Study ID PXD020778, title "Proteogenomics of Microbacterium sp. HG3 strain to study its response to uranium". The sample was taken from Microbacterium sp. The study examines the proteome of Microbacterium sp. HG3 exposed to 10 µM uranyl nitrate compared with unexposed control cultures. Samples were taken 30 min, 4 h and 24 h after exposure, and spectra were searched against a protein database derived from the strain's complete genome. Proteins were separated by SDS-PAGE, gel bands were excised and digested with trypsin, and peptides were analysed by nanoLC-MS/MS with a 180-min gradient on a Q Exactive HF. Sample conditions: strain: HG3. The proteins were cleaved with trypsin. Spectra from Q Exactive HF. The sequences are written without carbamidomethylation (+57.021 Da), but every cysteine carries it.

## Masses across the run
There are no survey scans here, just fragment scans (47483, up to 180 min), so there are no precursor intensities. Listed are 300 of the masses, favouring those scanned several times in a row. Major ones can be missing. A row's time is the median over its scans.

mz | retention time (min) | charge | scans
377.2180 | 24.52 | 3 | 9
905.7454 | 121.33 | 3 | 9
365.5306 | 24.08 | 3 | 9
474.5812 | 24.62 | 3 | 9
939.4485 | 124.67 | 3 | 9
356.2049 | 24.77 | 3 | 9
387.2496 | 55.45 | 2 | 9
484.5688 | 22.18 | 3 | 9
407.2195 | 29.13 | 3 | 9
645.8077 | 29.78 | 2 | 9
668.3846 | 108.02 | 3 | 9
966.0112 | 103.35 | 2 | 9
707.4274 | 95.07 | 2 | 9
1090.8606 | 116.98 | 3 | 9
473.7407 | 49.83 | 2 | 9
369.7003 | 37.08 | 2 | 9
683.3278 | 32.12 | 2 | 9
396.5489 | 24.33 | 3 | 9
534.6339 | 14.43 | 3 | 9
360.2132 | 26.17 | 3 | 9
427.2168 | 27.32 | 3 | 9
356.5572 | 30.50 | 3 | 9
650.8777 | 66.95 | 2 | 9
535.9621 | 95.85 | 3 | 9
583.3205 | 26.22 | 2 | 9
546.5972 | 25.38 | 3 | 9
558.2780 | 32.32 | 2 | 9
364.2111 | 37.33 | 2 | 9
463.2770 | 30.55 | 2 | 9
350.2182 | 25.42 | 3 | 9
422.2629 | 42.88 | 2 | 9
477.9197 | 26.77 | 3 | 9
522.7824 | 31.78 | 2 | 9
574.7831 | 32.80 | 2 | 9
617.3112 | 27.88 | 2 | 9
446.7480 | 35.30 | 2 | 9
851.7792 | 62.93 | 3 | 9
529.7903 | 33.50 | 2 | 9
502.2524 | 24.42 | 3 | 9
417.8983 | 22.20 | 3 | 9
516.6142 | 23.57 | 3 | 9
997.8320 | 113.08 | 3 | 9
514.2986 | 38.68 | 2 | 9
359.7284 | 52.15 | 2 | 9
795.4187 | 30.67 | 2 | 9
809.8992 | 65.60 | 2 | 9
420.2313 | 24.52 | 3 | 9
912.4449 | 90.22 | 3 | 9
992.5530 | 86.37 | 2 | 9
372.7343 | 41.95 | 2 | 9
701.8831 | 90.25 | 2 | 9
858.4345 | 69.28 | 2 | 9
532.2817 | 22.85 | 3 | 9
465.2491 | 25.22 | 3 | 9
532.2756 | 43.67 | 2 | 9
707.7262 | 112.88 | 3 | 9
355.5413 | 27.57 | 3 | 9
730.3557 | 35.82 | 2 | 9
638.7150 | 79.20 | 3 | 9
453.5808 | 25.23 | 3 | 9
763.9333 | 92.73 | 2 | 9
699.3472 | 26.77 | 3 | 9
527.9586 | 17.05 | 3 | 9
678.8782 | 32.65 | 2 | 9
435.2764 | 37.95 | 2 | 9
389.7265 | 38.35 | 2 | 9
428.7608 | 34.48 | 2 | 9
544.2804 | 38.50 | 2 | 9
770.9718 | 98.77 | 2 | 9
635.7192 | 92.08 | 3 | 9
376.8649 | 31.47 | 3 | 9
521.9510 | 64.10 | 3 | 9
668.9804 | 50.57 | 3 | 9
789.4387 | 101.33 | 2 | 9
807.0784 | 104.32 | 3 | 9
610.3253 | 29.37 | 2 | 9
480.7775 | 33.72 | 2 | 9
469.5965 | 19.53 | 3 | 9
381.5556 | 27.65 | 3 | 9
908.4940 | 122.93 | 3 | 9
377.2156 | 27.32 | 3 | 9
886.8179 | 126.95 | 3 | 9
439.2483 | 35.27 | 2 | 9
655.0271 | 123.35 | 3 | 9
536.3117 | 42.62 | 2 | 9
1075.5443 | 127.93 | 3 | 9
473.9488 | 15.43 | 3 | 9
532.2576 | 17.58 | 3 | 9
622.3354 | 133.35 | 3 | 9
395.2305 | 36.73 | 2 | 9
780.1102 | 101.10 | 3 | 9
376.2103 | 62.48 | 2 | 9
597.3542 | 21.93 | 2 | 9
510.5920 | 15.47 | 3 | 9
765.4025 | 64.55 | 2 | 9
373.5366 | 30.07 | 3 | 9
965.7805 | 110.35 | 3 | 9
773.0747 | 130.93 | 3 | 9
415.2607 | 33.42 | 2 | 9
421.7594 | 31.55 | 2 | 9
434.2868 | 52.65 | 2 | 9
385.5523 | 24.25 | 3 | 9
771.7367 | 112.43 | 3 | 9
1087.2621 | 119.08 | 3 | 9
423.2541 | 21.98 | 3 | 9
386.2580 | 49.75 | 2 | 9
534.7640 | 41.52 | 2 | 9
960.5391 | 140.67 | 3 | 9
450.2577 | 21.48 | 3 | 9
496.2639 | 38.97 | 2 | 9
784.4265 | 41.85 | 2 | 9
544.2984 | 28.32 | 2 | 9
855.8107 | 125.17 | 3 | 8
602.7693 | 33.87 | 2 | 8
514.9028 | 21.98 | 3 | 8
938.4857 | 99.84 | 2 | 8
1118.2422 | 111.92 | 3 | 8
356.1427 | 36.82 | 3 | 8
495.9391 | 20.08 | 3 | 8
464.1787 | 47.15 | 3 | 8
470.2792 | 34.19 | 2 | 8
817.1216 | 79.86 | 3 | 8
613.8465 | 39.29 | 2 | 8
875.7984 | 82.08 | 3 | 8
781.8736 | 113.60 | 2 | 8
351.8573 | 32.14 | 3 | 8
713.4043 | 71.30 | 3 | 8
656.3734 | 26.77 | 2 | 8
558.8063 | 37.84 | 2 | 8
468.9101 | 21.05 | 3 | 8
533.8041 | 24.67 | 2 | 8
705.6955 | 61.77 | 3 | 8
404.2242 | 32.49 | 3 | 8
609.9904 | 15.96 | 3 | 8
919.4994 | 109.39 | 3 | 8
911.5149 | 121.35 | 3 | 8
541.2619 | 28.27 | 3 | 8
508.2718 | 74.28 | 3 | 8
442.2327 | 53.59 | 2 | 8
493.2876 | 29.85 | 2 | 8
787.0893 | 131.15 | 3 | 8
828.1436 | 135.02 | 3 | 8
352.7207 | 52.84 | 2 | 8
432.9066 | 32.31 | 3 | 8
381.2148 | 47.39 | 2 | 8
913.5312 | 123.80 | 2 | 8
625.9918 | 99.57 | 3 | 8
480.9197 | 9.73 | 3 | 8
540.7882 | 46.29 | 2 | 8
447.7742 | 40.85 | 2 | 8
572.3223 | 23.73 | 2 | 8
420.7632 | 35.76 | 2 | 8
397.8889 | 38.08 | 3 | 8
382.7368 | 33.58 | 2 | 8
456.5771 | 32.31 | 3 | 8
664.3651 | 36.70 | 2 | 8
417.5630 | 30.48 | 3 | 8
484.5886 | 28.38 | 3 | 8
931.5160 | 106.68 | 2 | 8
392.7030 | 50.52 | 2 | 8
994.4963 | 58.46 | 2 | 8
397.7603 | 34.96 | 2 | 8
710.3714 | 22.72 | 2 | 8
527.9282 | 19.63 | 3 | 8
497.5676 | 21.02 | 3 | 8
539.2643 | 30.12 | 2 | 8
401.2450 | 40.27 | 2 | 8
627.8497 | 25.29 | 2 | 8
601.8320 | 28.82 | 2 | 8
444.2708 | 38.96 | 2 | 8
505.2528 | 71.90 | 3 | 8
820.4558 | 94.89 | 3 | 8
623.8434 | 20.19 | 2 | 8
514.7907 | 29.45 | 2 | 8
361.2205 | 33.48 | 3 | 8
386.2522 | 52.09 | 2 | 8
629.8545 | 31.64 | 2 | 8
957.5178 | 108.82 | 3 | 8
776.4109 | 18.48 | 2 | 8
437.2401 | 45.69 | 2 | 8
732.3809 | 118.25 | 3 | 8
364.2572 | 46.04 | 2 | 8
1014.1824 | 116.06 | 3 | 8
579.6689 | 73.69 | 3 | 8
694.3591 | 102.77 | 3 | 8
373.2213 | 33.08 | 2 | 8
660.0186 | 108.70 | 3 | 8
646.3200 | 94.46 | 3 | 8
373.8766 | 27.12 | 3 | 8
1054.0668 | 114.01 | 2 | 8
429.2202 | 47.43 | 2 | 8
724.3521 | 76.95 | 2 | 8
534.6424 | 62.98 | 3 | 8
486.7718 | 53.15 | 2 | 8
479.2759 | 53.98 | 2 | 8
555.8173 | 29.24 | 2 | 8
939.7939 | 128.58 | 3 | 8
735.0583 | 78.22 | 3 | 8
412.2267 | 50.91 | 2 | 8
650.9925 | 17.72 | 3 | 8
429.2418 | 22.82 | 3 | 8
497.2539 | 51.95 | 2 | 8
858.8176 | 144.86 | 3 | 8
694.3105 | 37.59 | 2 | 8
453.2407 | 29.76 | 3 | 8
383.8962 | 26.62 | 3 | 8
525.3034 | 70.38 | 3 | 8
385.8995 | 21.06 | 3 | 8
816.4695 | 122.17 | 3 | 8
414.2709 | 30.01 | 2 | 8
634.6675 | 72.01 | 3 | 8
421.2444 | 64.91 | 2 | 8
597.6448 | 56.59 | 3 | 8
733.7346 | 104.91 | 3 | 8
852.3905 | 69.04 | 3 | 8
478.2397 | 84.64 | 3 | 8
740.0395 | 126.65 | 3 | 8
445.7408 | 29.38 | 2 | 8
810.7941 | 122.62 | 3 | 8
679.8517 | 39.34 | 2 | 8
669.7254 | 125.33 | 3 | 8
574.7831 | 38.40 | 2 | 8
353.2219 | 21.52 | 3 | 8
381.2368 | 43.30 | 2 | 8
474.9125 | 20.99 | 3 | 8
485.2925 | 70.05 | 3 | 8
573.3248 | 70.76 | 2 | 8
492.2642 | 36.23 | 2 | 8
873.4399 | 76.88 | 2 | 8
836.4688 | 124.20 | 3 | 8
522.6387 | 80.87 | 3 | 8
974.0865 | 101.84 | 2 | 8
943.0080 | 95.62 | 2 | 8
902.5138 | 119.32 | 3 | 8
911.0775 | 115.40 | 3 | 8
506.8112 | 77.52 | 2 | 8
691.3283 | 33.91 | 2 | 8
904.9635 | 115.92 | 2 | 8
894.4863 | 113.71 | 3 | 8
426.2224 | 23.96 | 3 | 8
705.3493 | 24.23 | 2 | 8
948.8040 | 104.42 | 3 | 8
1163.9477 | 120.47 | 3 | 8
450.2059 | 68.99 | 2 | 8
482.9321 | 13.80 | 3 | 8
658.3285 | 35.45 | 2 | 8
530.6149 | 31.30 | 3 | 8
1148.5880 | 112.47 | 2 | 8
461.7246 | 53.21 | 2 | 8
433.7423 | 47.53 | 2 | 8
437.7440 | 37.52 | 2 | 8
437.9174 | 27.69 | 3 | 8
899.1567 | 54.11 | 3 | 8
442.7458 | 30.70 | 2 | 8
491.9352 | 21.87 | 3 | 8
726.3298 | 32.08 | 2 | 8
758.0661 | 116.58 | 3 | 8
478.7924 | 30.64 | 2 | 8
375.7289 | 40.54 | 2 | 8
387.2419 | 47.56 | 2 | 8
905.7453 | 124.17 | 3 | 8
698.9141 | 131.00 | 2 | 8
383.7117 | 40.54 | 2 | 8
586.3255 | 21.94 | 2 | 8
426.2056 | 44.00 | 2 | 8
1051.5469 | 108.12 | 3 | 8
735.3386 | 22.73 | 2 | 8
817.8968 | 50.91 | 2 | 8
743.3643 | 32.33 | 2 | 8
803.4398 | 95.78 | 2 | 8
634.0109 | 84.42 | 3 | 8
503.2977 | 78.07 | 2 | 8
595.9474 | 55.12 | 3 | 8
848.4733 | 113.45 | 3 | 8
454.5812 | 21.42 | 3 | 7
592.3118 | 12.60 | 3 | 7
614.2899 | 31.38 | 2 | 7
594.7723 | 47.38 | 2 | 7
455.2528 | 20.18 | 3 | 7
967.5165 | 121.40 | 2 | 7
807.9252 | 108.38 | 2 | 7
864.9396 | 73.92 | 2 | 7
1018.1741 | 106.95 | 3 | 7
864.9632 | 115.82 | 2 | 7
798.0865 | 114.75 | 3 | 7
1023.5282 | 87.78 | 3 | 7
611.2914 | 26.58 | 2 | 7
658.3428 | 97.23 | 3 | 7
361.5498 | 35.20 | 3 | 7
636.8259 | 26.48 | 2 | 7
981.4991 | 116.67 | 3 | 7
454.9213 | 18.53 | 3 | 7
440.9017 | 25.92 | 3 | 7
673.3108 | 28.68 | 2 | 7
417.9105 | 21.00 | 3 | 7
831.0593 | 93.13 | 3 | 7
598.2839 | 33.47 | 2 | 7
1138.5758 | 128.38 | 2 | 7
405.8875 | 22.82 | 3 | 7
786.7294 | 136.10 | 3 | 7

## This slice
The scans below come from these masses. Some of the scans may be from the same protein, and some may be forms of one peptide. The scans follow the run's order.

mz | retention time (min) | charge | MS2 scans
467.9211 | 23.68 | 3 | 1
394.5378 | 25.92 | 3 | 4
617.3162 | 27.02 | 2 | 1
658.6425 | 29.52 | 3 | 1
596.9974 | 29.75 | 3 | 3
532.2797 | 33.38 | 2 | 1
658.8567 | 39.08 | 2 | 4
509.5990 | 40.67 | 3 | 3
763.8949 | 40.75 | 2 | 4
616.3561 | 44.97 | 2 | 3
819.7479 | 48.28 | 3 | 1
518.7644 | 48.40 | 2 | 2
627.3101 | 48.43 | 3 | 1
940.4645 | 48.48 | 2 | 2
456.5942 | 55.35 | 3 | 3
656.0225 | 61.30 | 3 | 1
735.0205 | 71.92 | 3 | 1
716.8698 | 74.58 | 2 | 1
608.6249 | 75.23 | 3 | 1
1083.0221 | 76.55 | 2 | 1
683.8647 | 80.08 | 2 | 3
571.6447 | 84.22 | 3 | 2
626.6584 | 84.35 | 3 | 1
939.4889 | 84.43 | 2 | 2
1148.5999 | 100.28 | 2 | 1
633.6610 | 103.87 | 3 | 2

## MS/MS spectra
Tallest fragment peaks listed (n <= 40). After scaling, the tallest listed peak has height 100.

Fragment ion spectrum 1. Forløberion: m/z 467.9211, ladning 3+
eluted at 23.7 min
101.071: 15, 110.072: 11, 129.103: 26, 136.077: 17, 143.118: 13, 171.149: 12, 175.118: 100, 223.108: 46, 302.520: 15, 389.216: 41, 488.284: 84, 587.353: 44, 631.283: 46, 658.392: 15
Interpretation: SYKHDIAVVVDR - 99%
Marked peaks:
101.071: 15 (n/a), 110.072: 11 (imm H), 129.103: 26 (n/a), 136.077: 17 (imm Y), 143.118: 13 (n/a), 171.149: 12 (n/a), 175.118: 100 (y1), 223.108: 46 (a2), 302.520: 15 (n/a), 389.216: 41 (y3), 488.284: 84 (y4), 587.353: 44 (y5), 631.283: 46 (b5), 658.392: 15 (y6)

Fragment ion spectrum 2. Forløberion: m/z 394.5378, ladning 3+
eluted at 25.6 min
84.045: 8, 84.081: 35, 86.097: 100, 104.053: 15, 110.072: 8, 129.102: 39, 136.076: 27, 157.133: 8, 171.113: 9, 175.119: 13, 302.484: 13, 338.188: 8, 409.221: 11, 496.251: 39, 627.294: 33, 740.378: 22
Interpretation: TPDKLMSYAR - 99%
Marked peaks:
84.045: 8 (n/a), 84.081: 35 (imm K-17), 86.097: 100 (imm L/I), 104.053: 15 (imm M), 110.072: 8 (n/a), 129.102: 39 (n/a), 136.076: 27 (imm Y), 157.133: 8 (n/a), 171.113: 9 (a2), 175.119: 13 (y1), 302.484: 13 (n/a), 338.188: 8 (n/a), 409.221: 11 (y3), 496.251: 39 (y4), 627.294: 33 (y5), 740.378: 22 (y6)

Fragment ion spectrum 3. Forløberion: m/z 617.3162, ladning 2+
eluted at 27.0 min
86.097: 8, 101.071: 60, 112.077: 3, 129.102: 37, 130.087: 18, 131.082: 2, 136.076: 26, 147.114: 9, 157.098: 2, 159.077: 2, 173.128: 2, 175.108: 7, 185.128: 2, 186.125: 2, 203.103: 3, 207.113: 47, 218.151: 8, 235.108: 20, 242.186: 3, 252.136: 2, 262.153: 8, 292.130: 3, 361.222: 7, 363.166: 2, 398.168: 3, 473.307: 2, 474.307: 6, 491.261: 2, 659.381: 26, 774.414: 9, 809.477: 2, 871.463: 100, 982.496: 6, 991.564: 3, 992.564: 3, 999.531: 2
Interpretation: AYQPDGQLVSR - 99%
Marked peaks:
86.097: 8 (imm L/I), 101.071: 60 (imm Q), 112.077: 3 (n/a), 129.102: 37 (n/a), 130.087: 18 (n/a), 131.082: 2 (n/a), 136.076: 26 (imm Y), 147.114: 9 (n/a), 157.098: 2 (n/a), 159.077: 2 (n/a), 173.128: 2 (n/a), 175.108: 7 (n/a), 185.128: 2 (n/a), 186.125: 2 (n/a), 203.103: 3 (n/a), 207.113: 47 (a2), 218.151: 8 (n/a), 235.108: 20 (b2), 242.186: 3 (n/a), 252.136: 2 (n/a), 262.153: 8 (y2), 292.130: 3 (internal-YQ), 361.222: 7 (y3), 363.166: 2 (b3), 398.168: 3 (internal-QPDG), 473.307: 2 (n/a), 474.307: 6 (y4), 491.261: 2 (y9-18^2), 659.381: 26 (y6), 774.414: 9 (y7), 809.477: 2 (n/a), 871.463: 100 (y8), 982.496: 6 (y9-17), 991.564: 3 (n/a), 992.564: 3 (n/a), 999.531: 2 (y9)

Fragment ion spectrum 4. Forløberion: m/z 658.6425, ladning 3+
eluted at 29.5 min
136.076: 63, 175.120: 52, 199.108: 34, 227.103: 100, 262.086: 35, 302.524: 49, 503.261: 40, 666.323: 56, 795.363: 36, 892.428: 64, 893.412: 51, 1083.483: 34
Interpretation: YPNAHQGGSGLPEYAAADR - 90%
Marked peaks:
136.076: 63 (imm Y), 175.120: 52 (y1), 199.108: 34 (internal-PE-28), 227.103: 100 (internal-PE), 262.086: 35 (n/a), 302.524: 49 (n/a), 503.261: 40 (y5), 666.323: 56 (y6), 795.363: 36 (y7), 892.428: 64 (y8), 893.412: 51 (n/a), 1083.483: 34 (n/a)

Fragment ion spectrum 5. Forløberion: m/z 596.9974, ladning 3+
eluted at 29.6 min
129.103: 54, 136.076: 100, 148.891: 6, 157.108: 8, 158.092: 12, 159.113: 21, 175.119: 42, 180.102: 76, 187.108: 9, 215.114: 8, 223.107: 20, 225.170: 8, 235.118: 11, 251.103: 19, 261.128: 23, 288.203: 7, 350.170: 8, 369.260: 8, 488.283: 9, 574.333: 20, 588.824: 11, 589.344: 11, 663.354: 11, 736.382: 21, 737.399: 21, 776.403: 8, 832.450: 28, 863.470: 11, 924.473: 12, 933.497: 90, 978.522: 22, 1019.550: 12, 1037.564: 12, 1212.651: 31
Interpretation: VSYVKPHGALYNTIAR - 90%
Marked peaks:
129.103: 54 (n/a), 136.076: 100 (imm Y), 148.891: 6 (n/a), 157.108: 8 (y1-18), 158.092: 12 (y1-17), 159.113: 21 (a2), 175.119: 42 (y1), 180.102: 76 (n/a), 187.108: 9 (b2), 215.114: 8 (n/a), 223.107: 20 (n/a), 225.170: 8 (n/a), 235.118: 11 (n/a), 251.103: 19 (n/a), 261.128: 23 (n/a), 288.203: 7 (n/a), 350.170: 8 (b3), 369.260: 8 (n/a), 488.283: 9 (n/a), 574.333: 20 (y5), 588.824: 11 (n/a), 589.344: 11 (n/a), 663.354: 11 (n/a), 736.382: 21 (n/a), 737.399: 21 (y6), 776.403: 8 (n/a), 832.450: 28 (n/a), 863.470: 11 (n/a), 924.473: 12 (n/a), 933.497: 90 (n/a), 978.522: 22 (n/a), 1019.550: 12 (n/a), 1037.564: 12 (n/a), 1212.651: 31 (y11)

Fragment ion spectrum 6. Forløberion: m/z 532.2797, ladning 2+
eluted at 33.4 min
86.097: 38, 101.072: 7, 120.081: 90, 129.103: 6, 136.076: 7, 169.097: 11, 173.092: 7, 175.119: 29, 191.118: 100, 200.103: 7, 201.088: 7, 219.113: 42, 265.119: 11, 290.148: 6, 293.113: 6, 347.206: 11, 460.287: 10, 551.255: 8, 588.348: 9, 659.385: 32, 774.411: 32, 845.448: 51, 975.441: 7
Interpretation: AFADAQLATR - 99%
Marked peaks:
86.097: 38 (imm L/I), 101.072: 7 (imm Q), 120.081: 90 (imm F), 129.103: 6 (n/a), 136.076: 7 (n/a), 169.097: 11 (n/a), 173.092: 7 (internal-AT), 175.119: 29 (y1), 191.118: 100 (a2), 200.103: 7 (internal-AQ), 201.088: 7 (n/a), 219.113: 42 (b2), 265.119: 11 (n/a), 290.148: 6 (b3), 293.113: 6 (n/a), 347.206: 11 (y3), 460.287: 10 (y4), 551.255: 8 (n/a), 588.348: 9 (y5), 659.385: 32 (y6), 774.411: 32 (y7), 845.448: 51 (y8), 975.441: 7 (n/a)

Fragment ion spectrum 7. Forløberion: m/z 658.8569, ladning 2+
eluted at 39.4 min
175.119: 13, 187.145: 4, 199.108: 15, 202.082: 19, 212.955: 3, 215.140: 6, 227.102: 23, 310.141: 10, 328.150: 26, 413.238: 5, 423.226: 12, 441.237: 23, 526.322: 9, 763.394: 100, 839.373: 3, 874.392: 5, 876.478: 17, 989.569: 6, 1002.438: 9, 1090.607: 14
Interpretation: PETLIPTTSTTR - 90%
Marked peaks:
175.119: 13 (y1), 187.145: 4 (internal-TL-28), 199.108: 15 (a2), 202.082: 19 (n/a), 212.955: 3 (n/a), 215.140: 6 (internal-TL), 227.102: 23 (b2), 310.141: 10 (b3-18), 328.150: 26 (b3), 413.238: 5 (a4), 423.226: 12 (b4-18), 441.237: 23 (b4), 526.322: 9 (n/a), 763.394: 100 (y7), 839.373: 3 (n/a), 874.392: 5 (n/a), 876.478: 17 (y8), 989.569: 6 (y9), 1002.438: 9 (n/a), 1090.607: 14 (y10)

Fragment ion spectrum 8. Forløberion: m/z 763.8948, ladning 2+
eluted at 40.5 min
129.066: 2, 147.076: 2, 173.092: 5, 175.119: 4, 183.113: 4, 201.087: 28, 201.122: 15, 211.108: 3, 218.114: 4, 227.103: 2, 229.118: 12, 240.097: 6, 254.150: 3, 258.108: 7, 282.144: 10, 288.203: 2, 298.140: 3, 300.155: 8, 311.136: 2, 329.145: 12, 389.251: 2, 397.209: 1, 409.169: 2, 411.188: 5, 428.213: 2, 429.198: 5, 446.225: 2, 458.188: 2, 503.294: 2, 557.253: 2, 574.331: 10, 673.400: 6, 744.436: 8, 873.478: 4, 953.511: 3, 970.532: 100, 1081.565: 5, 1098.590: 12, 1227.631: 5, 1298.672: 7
Interpretation: EVAEQPEAVANTIR - 99%
Marked peaks:
129.066: 2 (n/a), 147.076: 2 (n/a), 173.092: 5 (internal-AE-28), 175.119: 4 (y1), 183.113: 4 (n/a), 201.087: 28 (internal-AE), 201.122: 15 (a2), 211.108: 3 (b2-18), 218.114: 4 (n/a), 227.103: 2 (internal-PE), 229.118: 12 (b2), 240.097: 6 (internal-EQ-18), 254.150: 3 (n/a), 258.108: 7 (internal-EQ), 282.144: 10 (b3-18), 288.203: 2 (y2), 298.140: 3 (internal-PEA), 300.155: 8 (b3), 311.136: 2 (internal-AEQ-18), 329.145: 12 (internal-AEQ), 389.251: 2 (y3), 397.209: 1 (internal-PEAV), 409.169: 2 (n/a), 411.188: 5 (b4-18), 428.213: 2 (internal-VAEQ), 429.198: 5 (b4), 446.225: 2 (n/a), 458.188: 2 (n/a), 503.294: 2 (y4), 557.253: 2 (b5), 574.331: 10 (y5), 673.400: 6 (y6), 744.436: 8 (y7), 873.478: 4 (y8), 953.511: 3 (y9-17), 970.532: 100 (y9), 1081.565: 5 (y10-17), 1098.590: 12 (y10), 1227.631: 5 (y11), 1298.672: 7 (y12)

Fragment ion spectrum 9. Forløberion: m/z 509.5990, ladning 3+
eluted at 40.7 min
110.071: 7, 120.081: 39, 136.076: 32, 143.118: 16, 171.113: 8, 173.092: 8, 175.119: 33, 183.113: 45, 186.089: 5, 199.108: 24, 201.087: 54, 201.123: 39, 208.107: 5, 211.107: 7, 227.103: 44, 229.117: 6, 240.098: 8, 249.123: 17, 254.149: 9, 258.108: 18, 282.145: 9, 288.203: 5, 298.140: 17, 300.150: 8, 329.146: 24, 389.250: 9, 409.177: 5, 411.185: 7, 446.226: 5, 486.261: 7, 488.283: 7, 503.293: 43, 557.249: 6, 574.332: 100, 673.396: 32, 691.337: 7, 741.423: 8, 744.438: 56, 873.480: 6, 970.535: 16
Same neutral mass as scan 8, at another charge and at about the same time. The peaks in common include that scan's y2, y3, y4, y5, y6, y7, y8 and y9.
Interpretation: EVAEQPEAVANTIR - 99%
Marked peaks:
110.071: 7 (n/a), 120.081: 39 (n/a), 136.076: 32 (n/a), 143.118: 16 (internal-VA-28), 171.113: 8 (internal-VA), 173.092: 8 (internal-AE-28), 175.119: 33 (y1), 183.113: 45 (n/a), 186.089: 5 (internal-AN), 199.108: 24 (internal-PE-28), 201.087: 54 (internal-AE), 201.123: 39 (a2), 208.107: 5 (n/a), 211.107: 7 (b2-18), 227.103: 44 (internal-PE), 229.117: 6 (b2), 240.098: 8 (internal-EQ-18), 249.123: 17 (n/a), 254.149: 9 (n/a), 258.108: 18 (internal-EQ), 282.145: 9 (b3-18), 288.203: 5 (y2), 298.140: 17 (internal-PEA), 300.150: 8 (b3), 329.146: 24 (internal-AEQ), 389.250: 9 (y3), 409.177: 5 (n/a), 411.185: 7 (b4-18), 446.226: 5 (n/a), 486.261: 7 (y4-17), 488.283: 7 (n/a), 503.293: 43 (y4), 557.249: 6 (b5), 574.332: 100 (y5), 673.396: 32 (y6), 691.337: 7 (n/a), 741.423: 8 (n/a), 744.438: 56 (y7), 873.480: 6 (y8), 970.535: 16 (y9)

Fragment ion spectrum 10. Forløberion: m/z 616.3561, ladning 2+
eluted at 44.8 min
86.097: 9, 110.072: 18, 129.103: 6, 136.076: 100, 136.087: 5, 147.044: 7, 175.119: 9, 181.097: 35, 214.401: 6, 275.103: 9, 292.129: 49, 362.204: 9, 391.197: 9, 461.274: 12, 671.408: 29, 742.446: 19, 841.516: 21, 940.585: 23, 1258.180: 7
Interpretation: YQVVAPIVSQK - 99%
Marked peaks:
86.097: 9 (imm L/I), 110.072: 18 (n/a), 129.103: 6 (y1-18), 136.076: 100 (imm Y), 136.087: 5 (n/a), 147.044: 7 (n/a), 175.119: 9 (n/a), 181.097: 35 (n/a), 214.401: 6 (n/a), 275.103: 9 (b2-17), 292.129: 49 (b2), 362.204: 9 (y3), 391.197: 9 (b3), 461.274: 12 (y4), 671.408: 29 (y6), 742.446: 19 (y7), 841.516: 21 (y8), 940.585: 23 (y9), 1258.180: 7 (n/a)

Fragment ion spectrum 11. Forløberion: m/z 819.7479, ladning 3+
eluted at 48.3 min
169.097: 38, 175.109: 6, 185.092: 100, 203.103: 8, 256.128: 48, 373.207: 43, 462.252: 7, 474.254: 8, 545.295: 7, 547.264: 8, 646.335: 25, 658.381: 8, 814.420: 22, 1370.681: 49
Interpretation: TTAPAPSPQHVPDSVENAIATPEK - 90%
Marked peaks:
169.097: 38 (internal-AP), 175.109: 6 (a2), 185.092: 100 (b2-18), 203.103: 8 (b2), 256.128: 48 (b3-18), 373.207: 43 (y3), 462.252: 7 (n/a), 474.254: 8 (y4), 545.295: 7 (y5), 547.264: 8 (internal-PSPQH), 646.335: 25 (internal-PSPQHV), 658.381: 8 (y6), 814.420: 22 (n/a), 1370.681: 49 (y13)

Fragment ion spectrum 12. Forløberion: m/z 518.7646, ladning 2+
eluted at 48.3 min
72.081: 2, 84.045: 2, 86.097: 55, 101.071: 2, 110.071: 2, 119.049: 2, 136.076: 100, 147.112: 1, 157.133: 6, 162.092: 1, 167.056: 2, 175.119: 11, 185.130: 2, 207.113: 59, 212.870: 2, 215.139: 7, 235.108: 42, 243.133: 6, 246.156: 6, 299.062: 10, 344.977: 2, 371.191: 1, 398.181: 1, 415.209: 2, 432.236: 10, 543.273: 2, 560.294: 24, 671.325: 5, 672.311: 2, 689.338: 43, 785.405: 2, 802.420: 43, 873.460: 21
Interpretation: YAIEQWAR - 99%
Marked peaks:
72.081: 2 (n/a), 84.045: 2 (imm E-18), 86.097: 55 (imm L/I), 101.071: 2 (imm Q), 110.071: 2 (n/a), 119.049: 2 (n/a), 136.076: 100 (imm Y), 147.112: 1 (n/a), 157.133: 6 (internal-AI-28), 162.092: 1 (n/a), 167.056: 2 (n/a), 175.119: 11 (y1), 185.130: 2 (internal-AI), 207.113: 59 (a2), 212.870: 2 (n/a), 215.139: 7 (internal-IE-28), 235.108: 42 (b2), 243.133: 6 (internal-IE), 246.156: 6 (y2), 299.062: 10 (n/a), 344.977: 2 (n/a), 371.191: 1 (internal-IEQ), 398.181: 1 (n/a), 415.209: 2 (y3-17), 432.236: 10 (y3), 543.273: 2 (y4-17), 560.294: 24 (y4), 671.325: 5 (y5-18), 672.311: 2 (y5-17), 689.338: 43 (y5), 785.405: 2 (n/a), 802.420: 43 (y6), 873.460: 21 (y7)

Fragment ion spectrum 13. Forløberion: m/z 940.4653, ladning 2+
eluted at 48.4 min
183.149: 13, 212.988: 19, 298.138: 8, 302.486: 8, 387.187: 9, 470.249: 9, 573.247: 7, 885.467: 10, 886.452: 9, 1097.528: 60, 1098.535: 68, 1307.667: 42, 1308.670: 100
Interpretation: DSLADAPLPDGSTGIGHTR - 90%
Marked peaks:
183.149: 13 (n/a), 212.988: 19 (n/a), 298.138: 8 (b3-18), 302.486: 8 (n/a), 387.187: 9 (b4), 470.249: 9 (y4), 573.247: 7 (b6), 885.467: 10 (y9), 886.452: 9 (n/a), 1097.528: 60 (y11), 1098.535: 68 (y11 M+1), 1307.667: 42 (y13), 1308.670: 100 (n/a)

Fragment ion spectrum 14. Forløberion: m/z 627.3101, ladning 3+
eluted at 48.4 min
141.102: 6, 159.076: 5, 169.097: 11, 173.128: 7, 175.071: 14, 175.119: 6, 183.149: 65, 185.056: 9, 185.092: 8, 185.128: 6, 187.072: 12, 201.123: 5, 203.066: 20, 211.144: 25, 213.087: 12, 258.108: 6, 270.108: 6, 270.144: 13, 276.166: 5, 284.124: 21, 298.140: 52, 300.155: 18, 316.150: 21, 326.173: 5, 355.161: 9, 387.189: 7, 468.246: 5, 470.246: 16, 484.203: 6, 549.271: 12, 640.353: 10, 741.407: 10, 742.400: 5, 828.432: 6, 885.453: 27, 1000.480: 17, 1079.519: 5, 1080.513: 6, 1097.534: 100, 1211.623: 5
Same neutral mass as scan 13, at another charge and at about the same time. Shared peaks include that scan's b4, y4, y9 and y11.
Interpretation: DSLADAPLPDGSTGIGHTR - 99%
Marked peaks:
141.102: 6 (internal-AP-28), 159.076: 5 (internal-TG), 169.097: 11 (internal-AP), 173.128: 7 (internal-SL-28), 175.071: 14 (a2), 175.119: 6 (y1), 183.149: 65 (internal-PL-28), 185.056: 9 (b2-18), 185.092: 8 (internal-PD-28), 185.128: 6 (internal-LA), 187.072: 12 (internal-AD), 201.123: 5 (internal-SL), 203.066: 20 (b2), 211.144: 25 (internal-PL), 213.087: 12 (internal-PD), 258.108: 6 (internal-ADA), 270.108: 6 (internal-PDG), 270.144: 13 (n/a), 276.166: 5 (y2), 284.124: 21 (internal-DAP), 298.140: 52 (b3-18), 300.155: 18 (internal-LAD), 316.150: 21 (b3), 326.173: 5 (internal-LPD), 355.161: 9 (internal-ADAP), 387.189: 7 (b4), 468.246: 5 (n/a), 470.246: 16 (y4), 484.203: 6 (b5-18), 549.271: 12 (y11^2), 640.353: 10 (y6), 741.407: 10 (y7), 742.400: 5 (n/a), 828.432: 6 (y8), 885.453: 27 (y9), 1000.480: 17 (y10), 1079.519: 5 (y11-18), 1080.513: 6 (y11-17), 1097.534: 100 (y11), 1211.623: 5 (n/a)

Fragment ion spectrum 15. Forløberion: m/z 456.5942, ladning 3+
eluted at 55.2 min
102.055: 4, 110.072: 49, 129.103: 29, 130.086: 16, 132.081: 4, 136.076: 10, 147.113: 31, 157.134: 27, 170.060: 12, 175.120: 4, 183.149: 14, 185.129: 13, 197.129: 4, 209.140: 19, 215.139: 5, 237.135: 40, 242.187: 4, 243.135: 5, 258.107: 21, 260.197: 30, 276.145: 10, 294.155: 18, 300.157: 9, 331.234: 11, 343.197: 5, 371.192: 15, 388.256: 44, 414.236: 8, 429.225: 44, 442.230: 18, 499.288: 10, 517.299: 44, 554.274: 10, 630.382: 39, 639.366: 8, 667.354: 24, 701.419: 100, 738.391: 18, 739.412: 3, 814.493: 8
Interpretation: HVGYPIALEGALK - 99%
Marked peaks:
102.055: 4 (imm E), 110.072: 49 (imm H), 129.103: 29 (y1-18), 130.086: 16 (y1-17), 132.081: 4 (n/a), 136.076: 10 (imm Y), 147.113: 31 (y1), 157.134: 27 (internal-IA-28), 170.060: 12 (n/a), 175.120: 4 (n/a), 183.149: 14 (n/a), 185.129: 13 (internal-IA), 197.129: 4 (n/a), 209.140: 19 (a2), 215.139: 5 (internal-LE-28), 237.135: 40 (b2), 242.187: 4 (y2-18), 243.135: 5 (internal-LE), 258.107: 21 (internal-EGA), 260.197: 30 (y2), 276.145: 10 (b3-18), 294.155: 18 (b3), 300.157: 9 (internal-LEG), 331.234: 11 (y3), 343.197: 5 (n/a), 371.192: 15 (internal-ALEG), 388.256: 44 (y4), 414.236: 8 (n/a), 429.225: 44 (n/a), 442.230: 18 (n/a), 499.288: 10 (y5-18), 517.299: 44 (y5), 554.274: 10 (b5), 630.382: 39 (y6), 639.366: 8 (a6), 667.354: 24 (b6), 701.419: 100 (y7), 738.391: 18 (b7), 739.412: 3 (n/a), 814.493: 8 (n/a)

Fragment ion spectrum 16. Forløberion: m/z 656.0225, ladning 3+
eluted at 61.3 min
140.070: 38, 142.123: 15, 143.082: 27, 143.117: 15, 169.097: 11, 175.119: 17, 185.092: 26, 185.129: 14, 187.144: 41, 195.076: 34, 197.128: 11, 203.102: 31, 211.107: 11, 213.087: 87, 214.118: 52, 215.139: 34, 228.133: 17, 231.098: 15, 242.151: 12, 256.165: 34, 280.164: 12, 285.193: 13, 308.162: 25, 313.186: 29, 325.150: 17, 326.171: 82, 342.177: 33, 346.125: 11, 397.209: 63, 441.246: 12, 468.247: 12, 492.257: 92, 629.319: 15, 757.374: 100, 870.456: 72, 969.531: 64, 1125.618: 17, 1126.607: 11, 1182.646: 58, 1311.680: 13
Interpretation: ETLAAAVQGGVVIGAHPGYR - 90%
Marked peaks:
140.070: 38 (n/a), 142.123: 15 (n/a), 143.082: 27 (internal-AA), 143.117: 15 (n/a), 169.097: 11 (n/a), 175.119: 17 (y1), 185.092: 26 (n/a), 185.129: 14 (internal-LA), 187.144: 41 (internal-TL-28), 195.076: 34 (n/a), 197.128: 11 (internal-TL-18), 203.102: 31 (a2), 211.107: 11 (n/a), 213.087: 87 (b2-18), 214.118: 52 (internal-AAA), 215.139: 34 (internal-TL), 228.133: 17 (internal-VQ), 231.098: 15 (b2), 242.151: 12 (internal-AAV), 256.165: 34 (internal-LAA), 280.164: 12 (n/a), 285.193: 13 (n/a), 308.162: 25 (n/a), 313.186: 29 (internal-AAAV), 325.150: 17 (n/a), 326.171: 82 (b3-18), 342.177: 33 (internal-VQGG), 346.125: 11 (n/a), 397.209: 63 (b4-18), 441.246: 12 (n/a), 468.247: 12 (b5-18), 492.257: 92 (y4), 629.319: 15 (y5), 757.374: 100 (y7), 870.456: 72 (y8), 969.531: 64 (y9), 1125.618: 17 (y11), 1126.607: 11 (n/a), 1182.646: 58 (y12), 1311.680: 13 (n/a)

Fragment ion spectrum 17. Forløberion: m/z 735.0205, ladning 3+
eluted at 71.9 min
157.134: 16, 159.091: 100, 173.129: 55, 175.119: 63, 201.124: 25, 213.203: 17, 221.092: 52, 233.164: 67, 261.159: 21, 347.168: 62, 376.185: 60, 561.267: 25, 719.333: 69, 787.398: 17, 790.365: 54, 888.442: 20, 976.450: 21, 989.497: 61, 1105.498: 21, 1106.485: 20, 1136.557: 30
Interpretation: TVAQGEALNNVEWASAVDGDR as its M+1 isotope - 85%
Marked peaks:
157.134: 16 (n/a), 159.091: 100 (imm W), 173.129: 55 (a2), 175.119: 63 (y1), 201.124: 25 (b2), 213.203: 17 (n/a), 221.092: 52 (n/a), 233.164: 67 (n/a), 261.159: 21 (n/a), 347.168: 62 (y3), 376.185: 60 (n/a), 561.267: 25 (y5), 719.333: 69 (y7), 787.398: 17 (n/a), 790.365: 54 (y8), 888.442: 20 (n/a), 976.450: 21 (y9), 989.497: 61 (n/a), 1105.498: 21 (y10), 1106.485: 20 (n/a), 1136.557: 30 (n/a)

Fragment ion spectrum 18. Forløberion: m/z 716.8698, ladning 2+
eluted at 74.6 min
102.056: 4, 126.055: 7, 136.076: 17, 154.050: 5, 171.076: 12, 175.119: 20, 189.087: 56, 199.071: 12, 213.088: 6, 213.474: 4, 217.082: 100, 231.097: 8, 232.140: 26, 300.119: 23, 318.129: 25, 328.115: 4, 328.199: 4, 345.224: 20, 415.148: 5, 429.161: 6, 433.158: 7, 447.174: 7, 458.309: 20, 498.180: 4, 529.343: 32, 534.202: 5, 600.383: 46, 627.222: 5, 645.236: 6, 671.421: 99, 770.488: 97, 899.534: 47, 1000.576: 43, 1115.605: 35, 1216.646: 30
Interpretation: SETDTEVAAALLGR - 85%; else SETDTEVAAALIGR - 10%
Marked peaks (top candidate):
102.056: 4 (imm E), 126.055: 7 (n/a), 136.076: 17 (n/a), 154.050: 5 (n/a), 171.076: 12 (n/a), 175.119: 20 (y1), 189.087: 56 (a2), 199.071: 12 (b2-18), 213.088: 6 (internal-ET-18), 213.474: 4 (n/a), 217.082: 100 (b2), 231.097: 8 (internal-ET), 232.140: 26 (y2), 300.119: 23 (b3-18), 318.129: 25 (b3), 328.115: 4 (n/a), 328.199: 4 (y3-17), 345.224: 20 (y3), 415.148: 5 (b4-18), 429.161: 6 (n/a), 433.158: 7 (b4), 447.174: 7 (internal-ETDT), 458.309: 20 (y4), 498.180: 4 (n/a), 529.343: 32 (y5), 534.202: 5 (b5), 600.383: 46 (y6), 627.222: 5 (n/a), 645.236: 6 (b6-18), 671.421: 99 (y7), 770.488: 97 (y8), 899.534: 47 (y9), 1000.576: 43 (y10), 1115.605: 35 (y11), 1216.646: 30 (y12)

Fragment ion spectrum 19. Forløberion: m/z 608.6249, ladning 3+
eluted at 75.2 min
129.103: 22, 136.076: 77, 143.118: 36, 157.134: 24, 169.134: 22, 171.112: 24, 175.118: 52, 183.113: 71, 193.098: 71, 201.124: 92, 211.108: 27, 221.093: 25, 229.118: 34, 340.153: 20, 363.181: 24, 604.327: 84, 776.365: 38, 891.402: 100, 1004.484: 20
Interpretation: GYDSAGVAVIDGDGALGMR - 90%
Marked peaks:
129.103: 22 (n/a), 136.076: 77 (imm Y), 143.118: 36 (internal-VA-28), 157.134: 24 (n/a), 169.134: 22 (n/a), 171.112: 24 (internal-VA), 175.118: 52 (y1), 183.113: 71 (n/a), 193.098: 71 (a2), 201.124: 92 (internal-ID-28), 211.108: 27 (n/a), 221.093: 25 (b2), 229.118: 34 (internal-ID), 340.153: 20 (n/a), 363.181: 24 (y3), 604.327: 84 (y6), 776.365: 38 (y8), 891.402: 100 (y9), 1004.484: 20 (y10)

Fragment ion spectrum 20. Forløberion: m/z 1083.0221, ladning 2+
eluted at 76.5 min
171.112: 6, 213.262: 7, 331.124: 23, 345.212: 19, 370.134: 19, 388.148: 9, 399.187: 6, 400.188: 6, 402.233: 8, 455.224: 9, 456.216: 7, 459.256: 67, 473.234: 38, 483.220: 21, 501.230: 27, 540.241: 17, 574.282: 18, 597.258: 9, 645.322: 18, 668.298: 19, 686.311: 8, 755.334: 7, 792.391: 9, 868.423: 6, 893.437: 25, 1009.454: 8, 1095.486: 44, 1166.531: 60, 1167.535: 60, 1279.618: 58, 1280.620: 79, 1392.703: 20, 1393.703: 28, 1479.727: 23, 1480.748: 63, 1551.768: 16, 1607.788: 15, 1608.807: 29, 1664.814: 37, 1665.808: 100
Interpretation: TGGDGIGGASILASDTFADGGPTK - 99%
Marked peaks:
171.112: 6 (internal-GI), 213.262: 7 (n/a), 331.124: 23 (b4), 345.212: 19 (y3), 370.134: 19 (b5-18), 388.148: 9 (b5), 399.187: 6 (n/a), 400.188: 6 (n/a), 402.233: 8 (y4), 455.224: 9 (n/a), 456.216: 7 (n/a), 459.256: 67 (y5), 473.234: 38 (a6), 483.220: 21 (b6-18), 501.230: 27 (b6), 540.241: 17 (b7-18), 574.282: 18 (y6), 597.258: 9 (b8-18), 645.322: 18 (y7), 668.298: 19 (b9-18), 686.311: 8 (b9), 755.334: 7 (b10-18), 792.391: 9 (y8), 868.423: 6 (b11-18), 893.437: 25 (y9), 1009.454: 8 (n/a), 1095.486: 44 (y11), 1166.531: 60 (y12), 1167.535: 60 (y12 M+1), 1279.618: 58 (y13), 1280.620: 79 (y13 M+1), 1392.703: 20 (y14), 1393.703: 28 (y14 M+1), 1479.727: 23 (y15), 1480.748: 63 (n/a), 1551.768: 16 (n/a), 1607.788: 15 (y17), 1608.807: 29 (n/a), 1664.814: 37 (y18), 1665.808: 100 (n/a)

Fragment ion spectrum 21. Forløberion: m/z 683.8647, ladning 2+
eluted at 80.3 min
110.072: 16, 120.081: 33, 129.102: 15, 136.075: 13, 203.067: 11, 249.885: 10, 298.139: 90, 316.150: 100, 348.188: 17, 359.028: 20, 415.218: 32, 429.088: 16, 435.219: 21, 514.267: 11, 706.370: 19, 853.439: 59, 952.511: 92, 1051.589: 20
Interpretation: DSLVVFTGLSGSGK - 99%
Marked peaks:
110.072: 16 (n/a), 120.081: 33 (imm F), 129.102: 15 (y1-18), 136.075: 13 (n/a), 203.067: 11 (b2), 249.885: 10 (n/a), 298.139: 90 (b3-18), 316.150: 100 (b3), 348.188: 17 (y4), 359.028: 20 (n/a), 415.218: 32 (b4), 429.088: 16 (n/a), 435.219: 21 (y5), 514.267: 11 (n/a), 706.370: 19 (y8), 853.439: 59 (y9), 952.511: 92 (y10), 1051.589: 20 (y11)

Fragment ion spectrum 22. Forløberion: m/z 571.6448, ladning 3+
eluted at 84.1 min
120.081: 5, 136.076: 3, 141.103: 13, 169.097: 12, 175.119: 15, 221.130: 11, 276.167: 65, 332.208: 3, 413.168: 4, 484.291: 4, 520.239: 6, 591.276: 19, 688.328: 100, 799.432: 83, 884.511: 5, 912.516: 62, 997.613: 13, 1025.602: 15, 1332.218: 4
Interpretation: LRVDLSDLLPAEDTR - 99%
Marked peaks:
120.081: 5 (n/a), 136.076: 3 (n/a), 141.103: 13 (internal-PA-28), 169.097: 12 (internal-PA), 175.119: 15 (y1), 221.130: 11 (n/a), 276.167: 65 (y2), 332.208: 3 (n/a), 413.168: 4 (internal-PAED), 484.291: 4 (b4), 520.239: 6 (y4), 591.276: 19 (y5), 688.328: 100 (y6), 799.432: 83 (b7), 884.511: 5 (n/a), 912.516: 62 (b8), 997.613: 13 (a9), 1025.602: 15 (b9), 1332.218: 4 (n/a)

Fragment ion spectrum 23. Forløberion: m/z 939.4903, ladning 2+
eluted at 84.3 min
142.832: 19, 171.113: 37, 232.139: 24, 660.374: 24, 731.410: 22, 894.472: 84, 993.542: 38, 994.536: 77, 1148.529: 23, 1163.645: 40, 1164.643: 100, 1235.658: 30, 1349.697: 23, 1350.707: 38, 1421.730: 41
Interpretation: VAASEADAGLVYATDVIGR - 90%
Marked peaks:
142.832: 19 (n/a), 171.113: 37 (b2), 232.139: 24 (y2), 660.374: 24 (y6), 731.410: 22 (y7), 894.472: 84 (y8), 993.542: 38 (y9), 994.536: 77 (n/a), 1148.529: 23 (n/a), 1163.645: 40 (y11), 1164.643: 100 (n/a), 1235.658: 30 (n/a), 1349.697: 23 (y13), 1350.707: 38 (n/a), 1421.730: 41 (n/a)

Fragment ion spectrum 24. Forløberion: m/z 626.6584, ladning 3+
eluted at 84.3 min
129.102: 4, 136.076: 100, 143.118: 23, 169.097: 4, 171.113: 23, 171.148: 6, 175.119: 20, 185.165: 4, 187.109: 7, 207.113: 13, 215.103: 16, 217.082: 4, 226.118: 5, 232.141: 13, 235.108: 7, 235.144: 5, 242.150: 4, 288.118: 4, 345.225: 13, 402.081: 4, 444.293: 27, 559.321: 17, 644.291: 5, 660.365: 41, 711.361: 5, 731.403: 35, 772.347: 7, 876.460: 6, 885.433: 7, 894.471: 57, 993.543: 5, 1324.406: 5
Same neutral mass as scan 23, in a different charge state and at about the same time. Recurring here: that scan's b2, y2, y6, y7, y8 and y9.
Interpretation: VAASEADAGLVYATDVIGR - 99%
Marked peaks:
129.102: 4 (n/a), 136.076: 100 (imm Y), 143.118: 23 (a2), 169.097: 4 (n/a), 171.113: 23 (b2), 171.148: 6 (n/a), 175.119: 20 (y1), 185.165: 4 (n/a), 187.109: 7 (internal-DV-28), 207.113: 13 (internal-YA-28), 215.103: 16 (internal-DV), 217.082: 4 (internal-SE), 226.118: 5 (n/a), 232.141: 13 (y2), 235.108: 7 (internal-YA), 235.144: 5 (n/a), 242.150: 4 (b3), 288.118: 4 (internal-ASE), 345.225: 13 (y3), 402.081: 4 (n/a), 444.293: 27 (y4), 559.321: 17 (y5), 644.291: 5 (b7), 660.365: 41 (y6), 711.361: 5 (n/a), 731.403: 35 (y7), 772.347: 7 (b9), 876.460: 6 (y8-18), 885.433: 7 (b10), 894.471: 57 (y8), 993.543: 5 (y9), 1324.406: 5 (n/a)

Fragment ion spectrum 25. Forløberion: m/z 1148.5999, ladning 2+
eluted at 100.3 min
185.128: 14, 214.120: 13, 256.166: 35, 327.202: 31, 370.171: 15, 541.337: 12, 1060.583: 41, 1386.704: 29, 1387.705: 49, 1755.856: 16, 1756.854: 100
Interpretation: ALAALTPSGQPNDPFAELSQLR - 90%
Marked peaks:
185.128: 14 (b2), 214.120: 13 (n/a), 256.166: 35 (b3), 327.202: 31 (b4), 370.171: 15 (internal-PSGQ), 541.337: 12 (b6), 1060.583: 41 (y9), 1386.704: 29 (y12), 1387.705: 49 (y12 M+1), 1755.856: 16 (y16), 1756.854: 100 (n/a)

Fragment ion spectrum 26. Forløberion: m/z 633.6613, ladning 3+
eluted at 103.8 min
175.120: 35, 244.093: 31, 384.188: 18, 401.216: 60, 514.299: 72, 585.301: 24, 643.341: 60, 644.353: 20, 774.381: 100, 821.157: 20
Interpretation: QTVQQIADQLMELPER - 90%
Marked peaks:
175.120: 35 (y1), 244.093: 31 (internal-DQ), 384.188: 18 (y3-17), 401.216: 60 (y3), 514.299: 72 (y4), 585.301: 24 (b5), 643.341: 60 (y5), 644.353: 20 (n/a), 774.381: 100 (y6), 821.157: 20 (n/a)

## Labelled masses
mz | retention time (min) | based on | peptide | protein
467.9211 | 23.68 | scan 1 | SYKHDIAVVVDR | uvrA
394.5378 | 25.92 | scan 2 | TPDKLMSYAR | purE
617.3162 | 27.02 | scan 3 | AYQPDGQLVSR | pxpA
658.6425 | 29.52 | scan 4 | YPNAHQGGSGLPEYAAADR | -
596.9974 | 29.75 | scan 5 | VSYVKPHGALYNTIAR | pxpA
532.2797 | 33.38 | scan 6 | AFADAQLATR | Response regulator (A0AAJ6ASL8)
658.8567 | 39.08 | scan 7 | PETLIPTTSTTR | -
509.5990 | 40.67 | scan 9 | EVAEQPEAVANTIR | glmS
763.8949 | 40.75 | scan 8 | EVAEQPEAVANTIR | glmS
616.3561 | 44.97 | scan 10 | YQVVAPIVSQK | uvrA
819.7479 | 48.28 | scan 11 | TTAPAPSPQHVPDSVENAIATPEK | purL
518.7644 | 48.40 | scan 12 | YAIEQWAR | glmS
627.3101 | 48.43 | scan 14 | DSLADAPLPDGSTGIGHTR | glmS
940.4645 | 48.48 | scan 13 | DSLADAPLPDGSTGIGHTR | glmS
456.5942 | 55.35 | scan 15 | HVGYPIALEGALK | glmS
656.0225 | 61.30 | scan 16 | ETLAAAVQGGVVIGAHPGYR | pxpA
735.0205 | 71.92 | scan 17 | TVAQGEALNNVEWASAVDGDR as its M+1 isotope | Response regulator (A0AAJ6ASL8)
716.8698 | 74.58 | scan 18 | SETDTEVAAALLGR | glmS
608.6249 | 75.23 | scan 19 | GYDSAGVAVIDGDGALGMR | glmS
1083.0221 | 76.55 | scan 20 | TGGDGIGGASILASDTFADGGPTK | a variant or close relative of purL
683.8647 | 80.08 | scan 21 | DSLVVFTGLSGSGK | uvrA
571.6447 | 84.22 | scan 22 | LRVDLSDLLPAEDTR | Uncharacterized protein (A0ACD4B225)
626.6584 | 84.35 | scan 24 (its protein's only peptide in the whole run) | VAASEADAGLVYATDVIGR | modA (rests on one peptide)
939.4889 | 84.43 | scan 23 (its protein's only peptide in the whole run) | VAASEADAGLVYATDVIGR | modA (rests on one peptide)
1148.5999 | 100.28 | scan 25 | ALAALTPSGQPNDPFAELSQLR | Uncharacterized protein (A0ACD4B225)
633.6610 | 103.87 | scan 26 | QTVQQIADQLMELPER | uvrA

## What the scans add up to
- Scans 1, 10, 21 and 26: 4 peptides of UvrABC system protein A (uvrA, A0AAJ5VDV8, Microbacterium maritypicum). These scans cover residues 32-45, 138-153, 156-166 and 203-214 of its 962 residues.
- Scans 3, 5 and 16: 3 peptides of 5-oxoprolinase subunit A (pxpA, A0AAD3ZY45, Microbacterium maritypicum). These scans cover residues 48-67, 106-121 and 170-180 of its 255 residues.
- Scans 6 and 17: 2 peptides of Response regulator (PWF71_05645, A0AAJ6ASL8, Microbacterium maritypicum). These scans cover residues 118-148 of its 219 residues.
- Scans 8, 9, 12, 13, 14, 15, 18 and 19: 6 peptides of Glutamine--fructose-6-phosphate transaminase (Isomerizing) (glmS, A0ACD4B807, Microbacterium maritypicum). These scans cover residues 28-46, 57-75, 124-137, 260-273, 316-323 and 476-488 of its 615 residues.
- Scans 11 and 20: 2 peptides of Phosphoribosylformylglycinamidine synthase subunit PurL (purL, A0AAJ5VBL7, Microbacterium maritypicum) or of its close relatives.
- Scans 22 and 25: 2 peptides of Uncharacterized protein (NMQ05_11275, A0ACD4B225, Microbacterium maritypicum). These scans cover residues 267-288 and 354-368 of its 442 residues.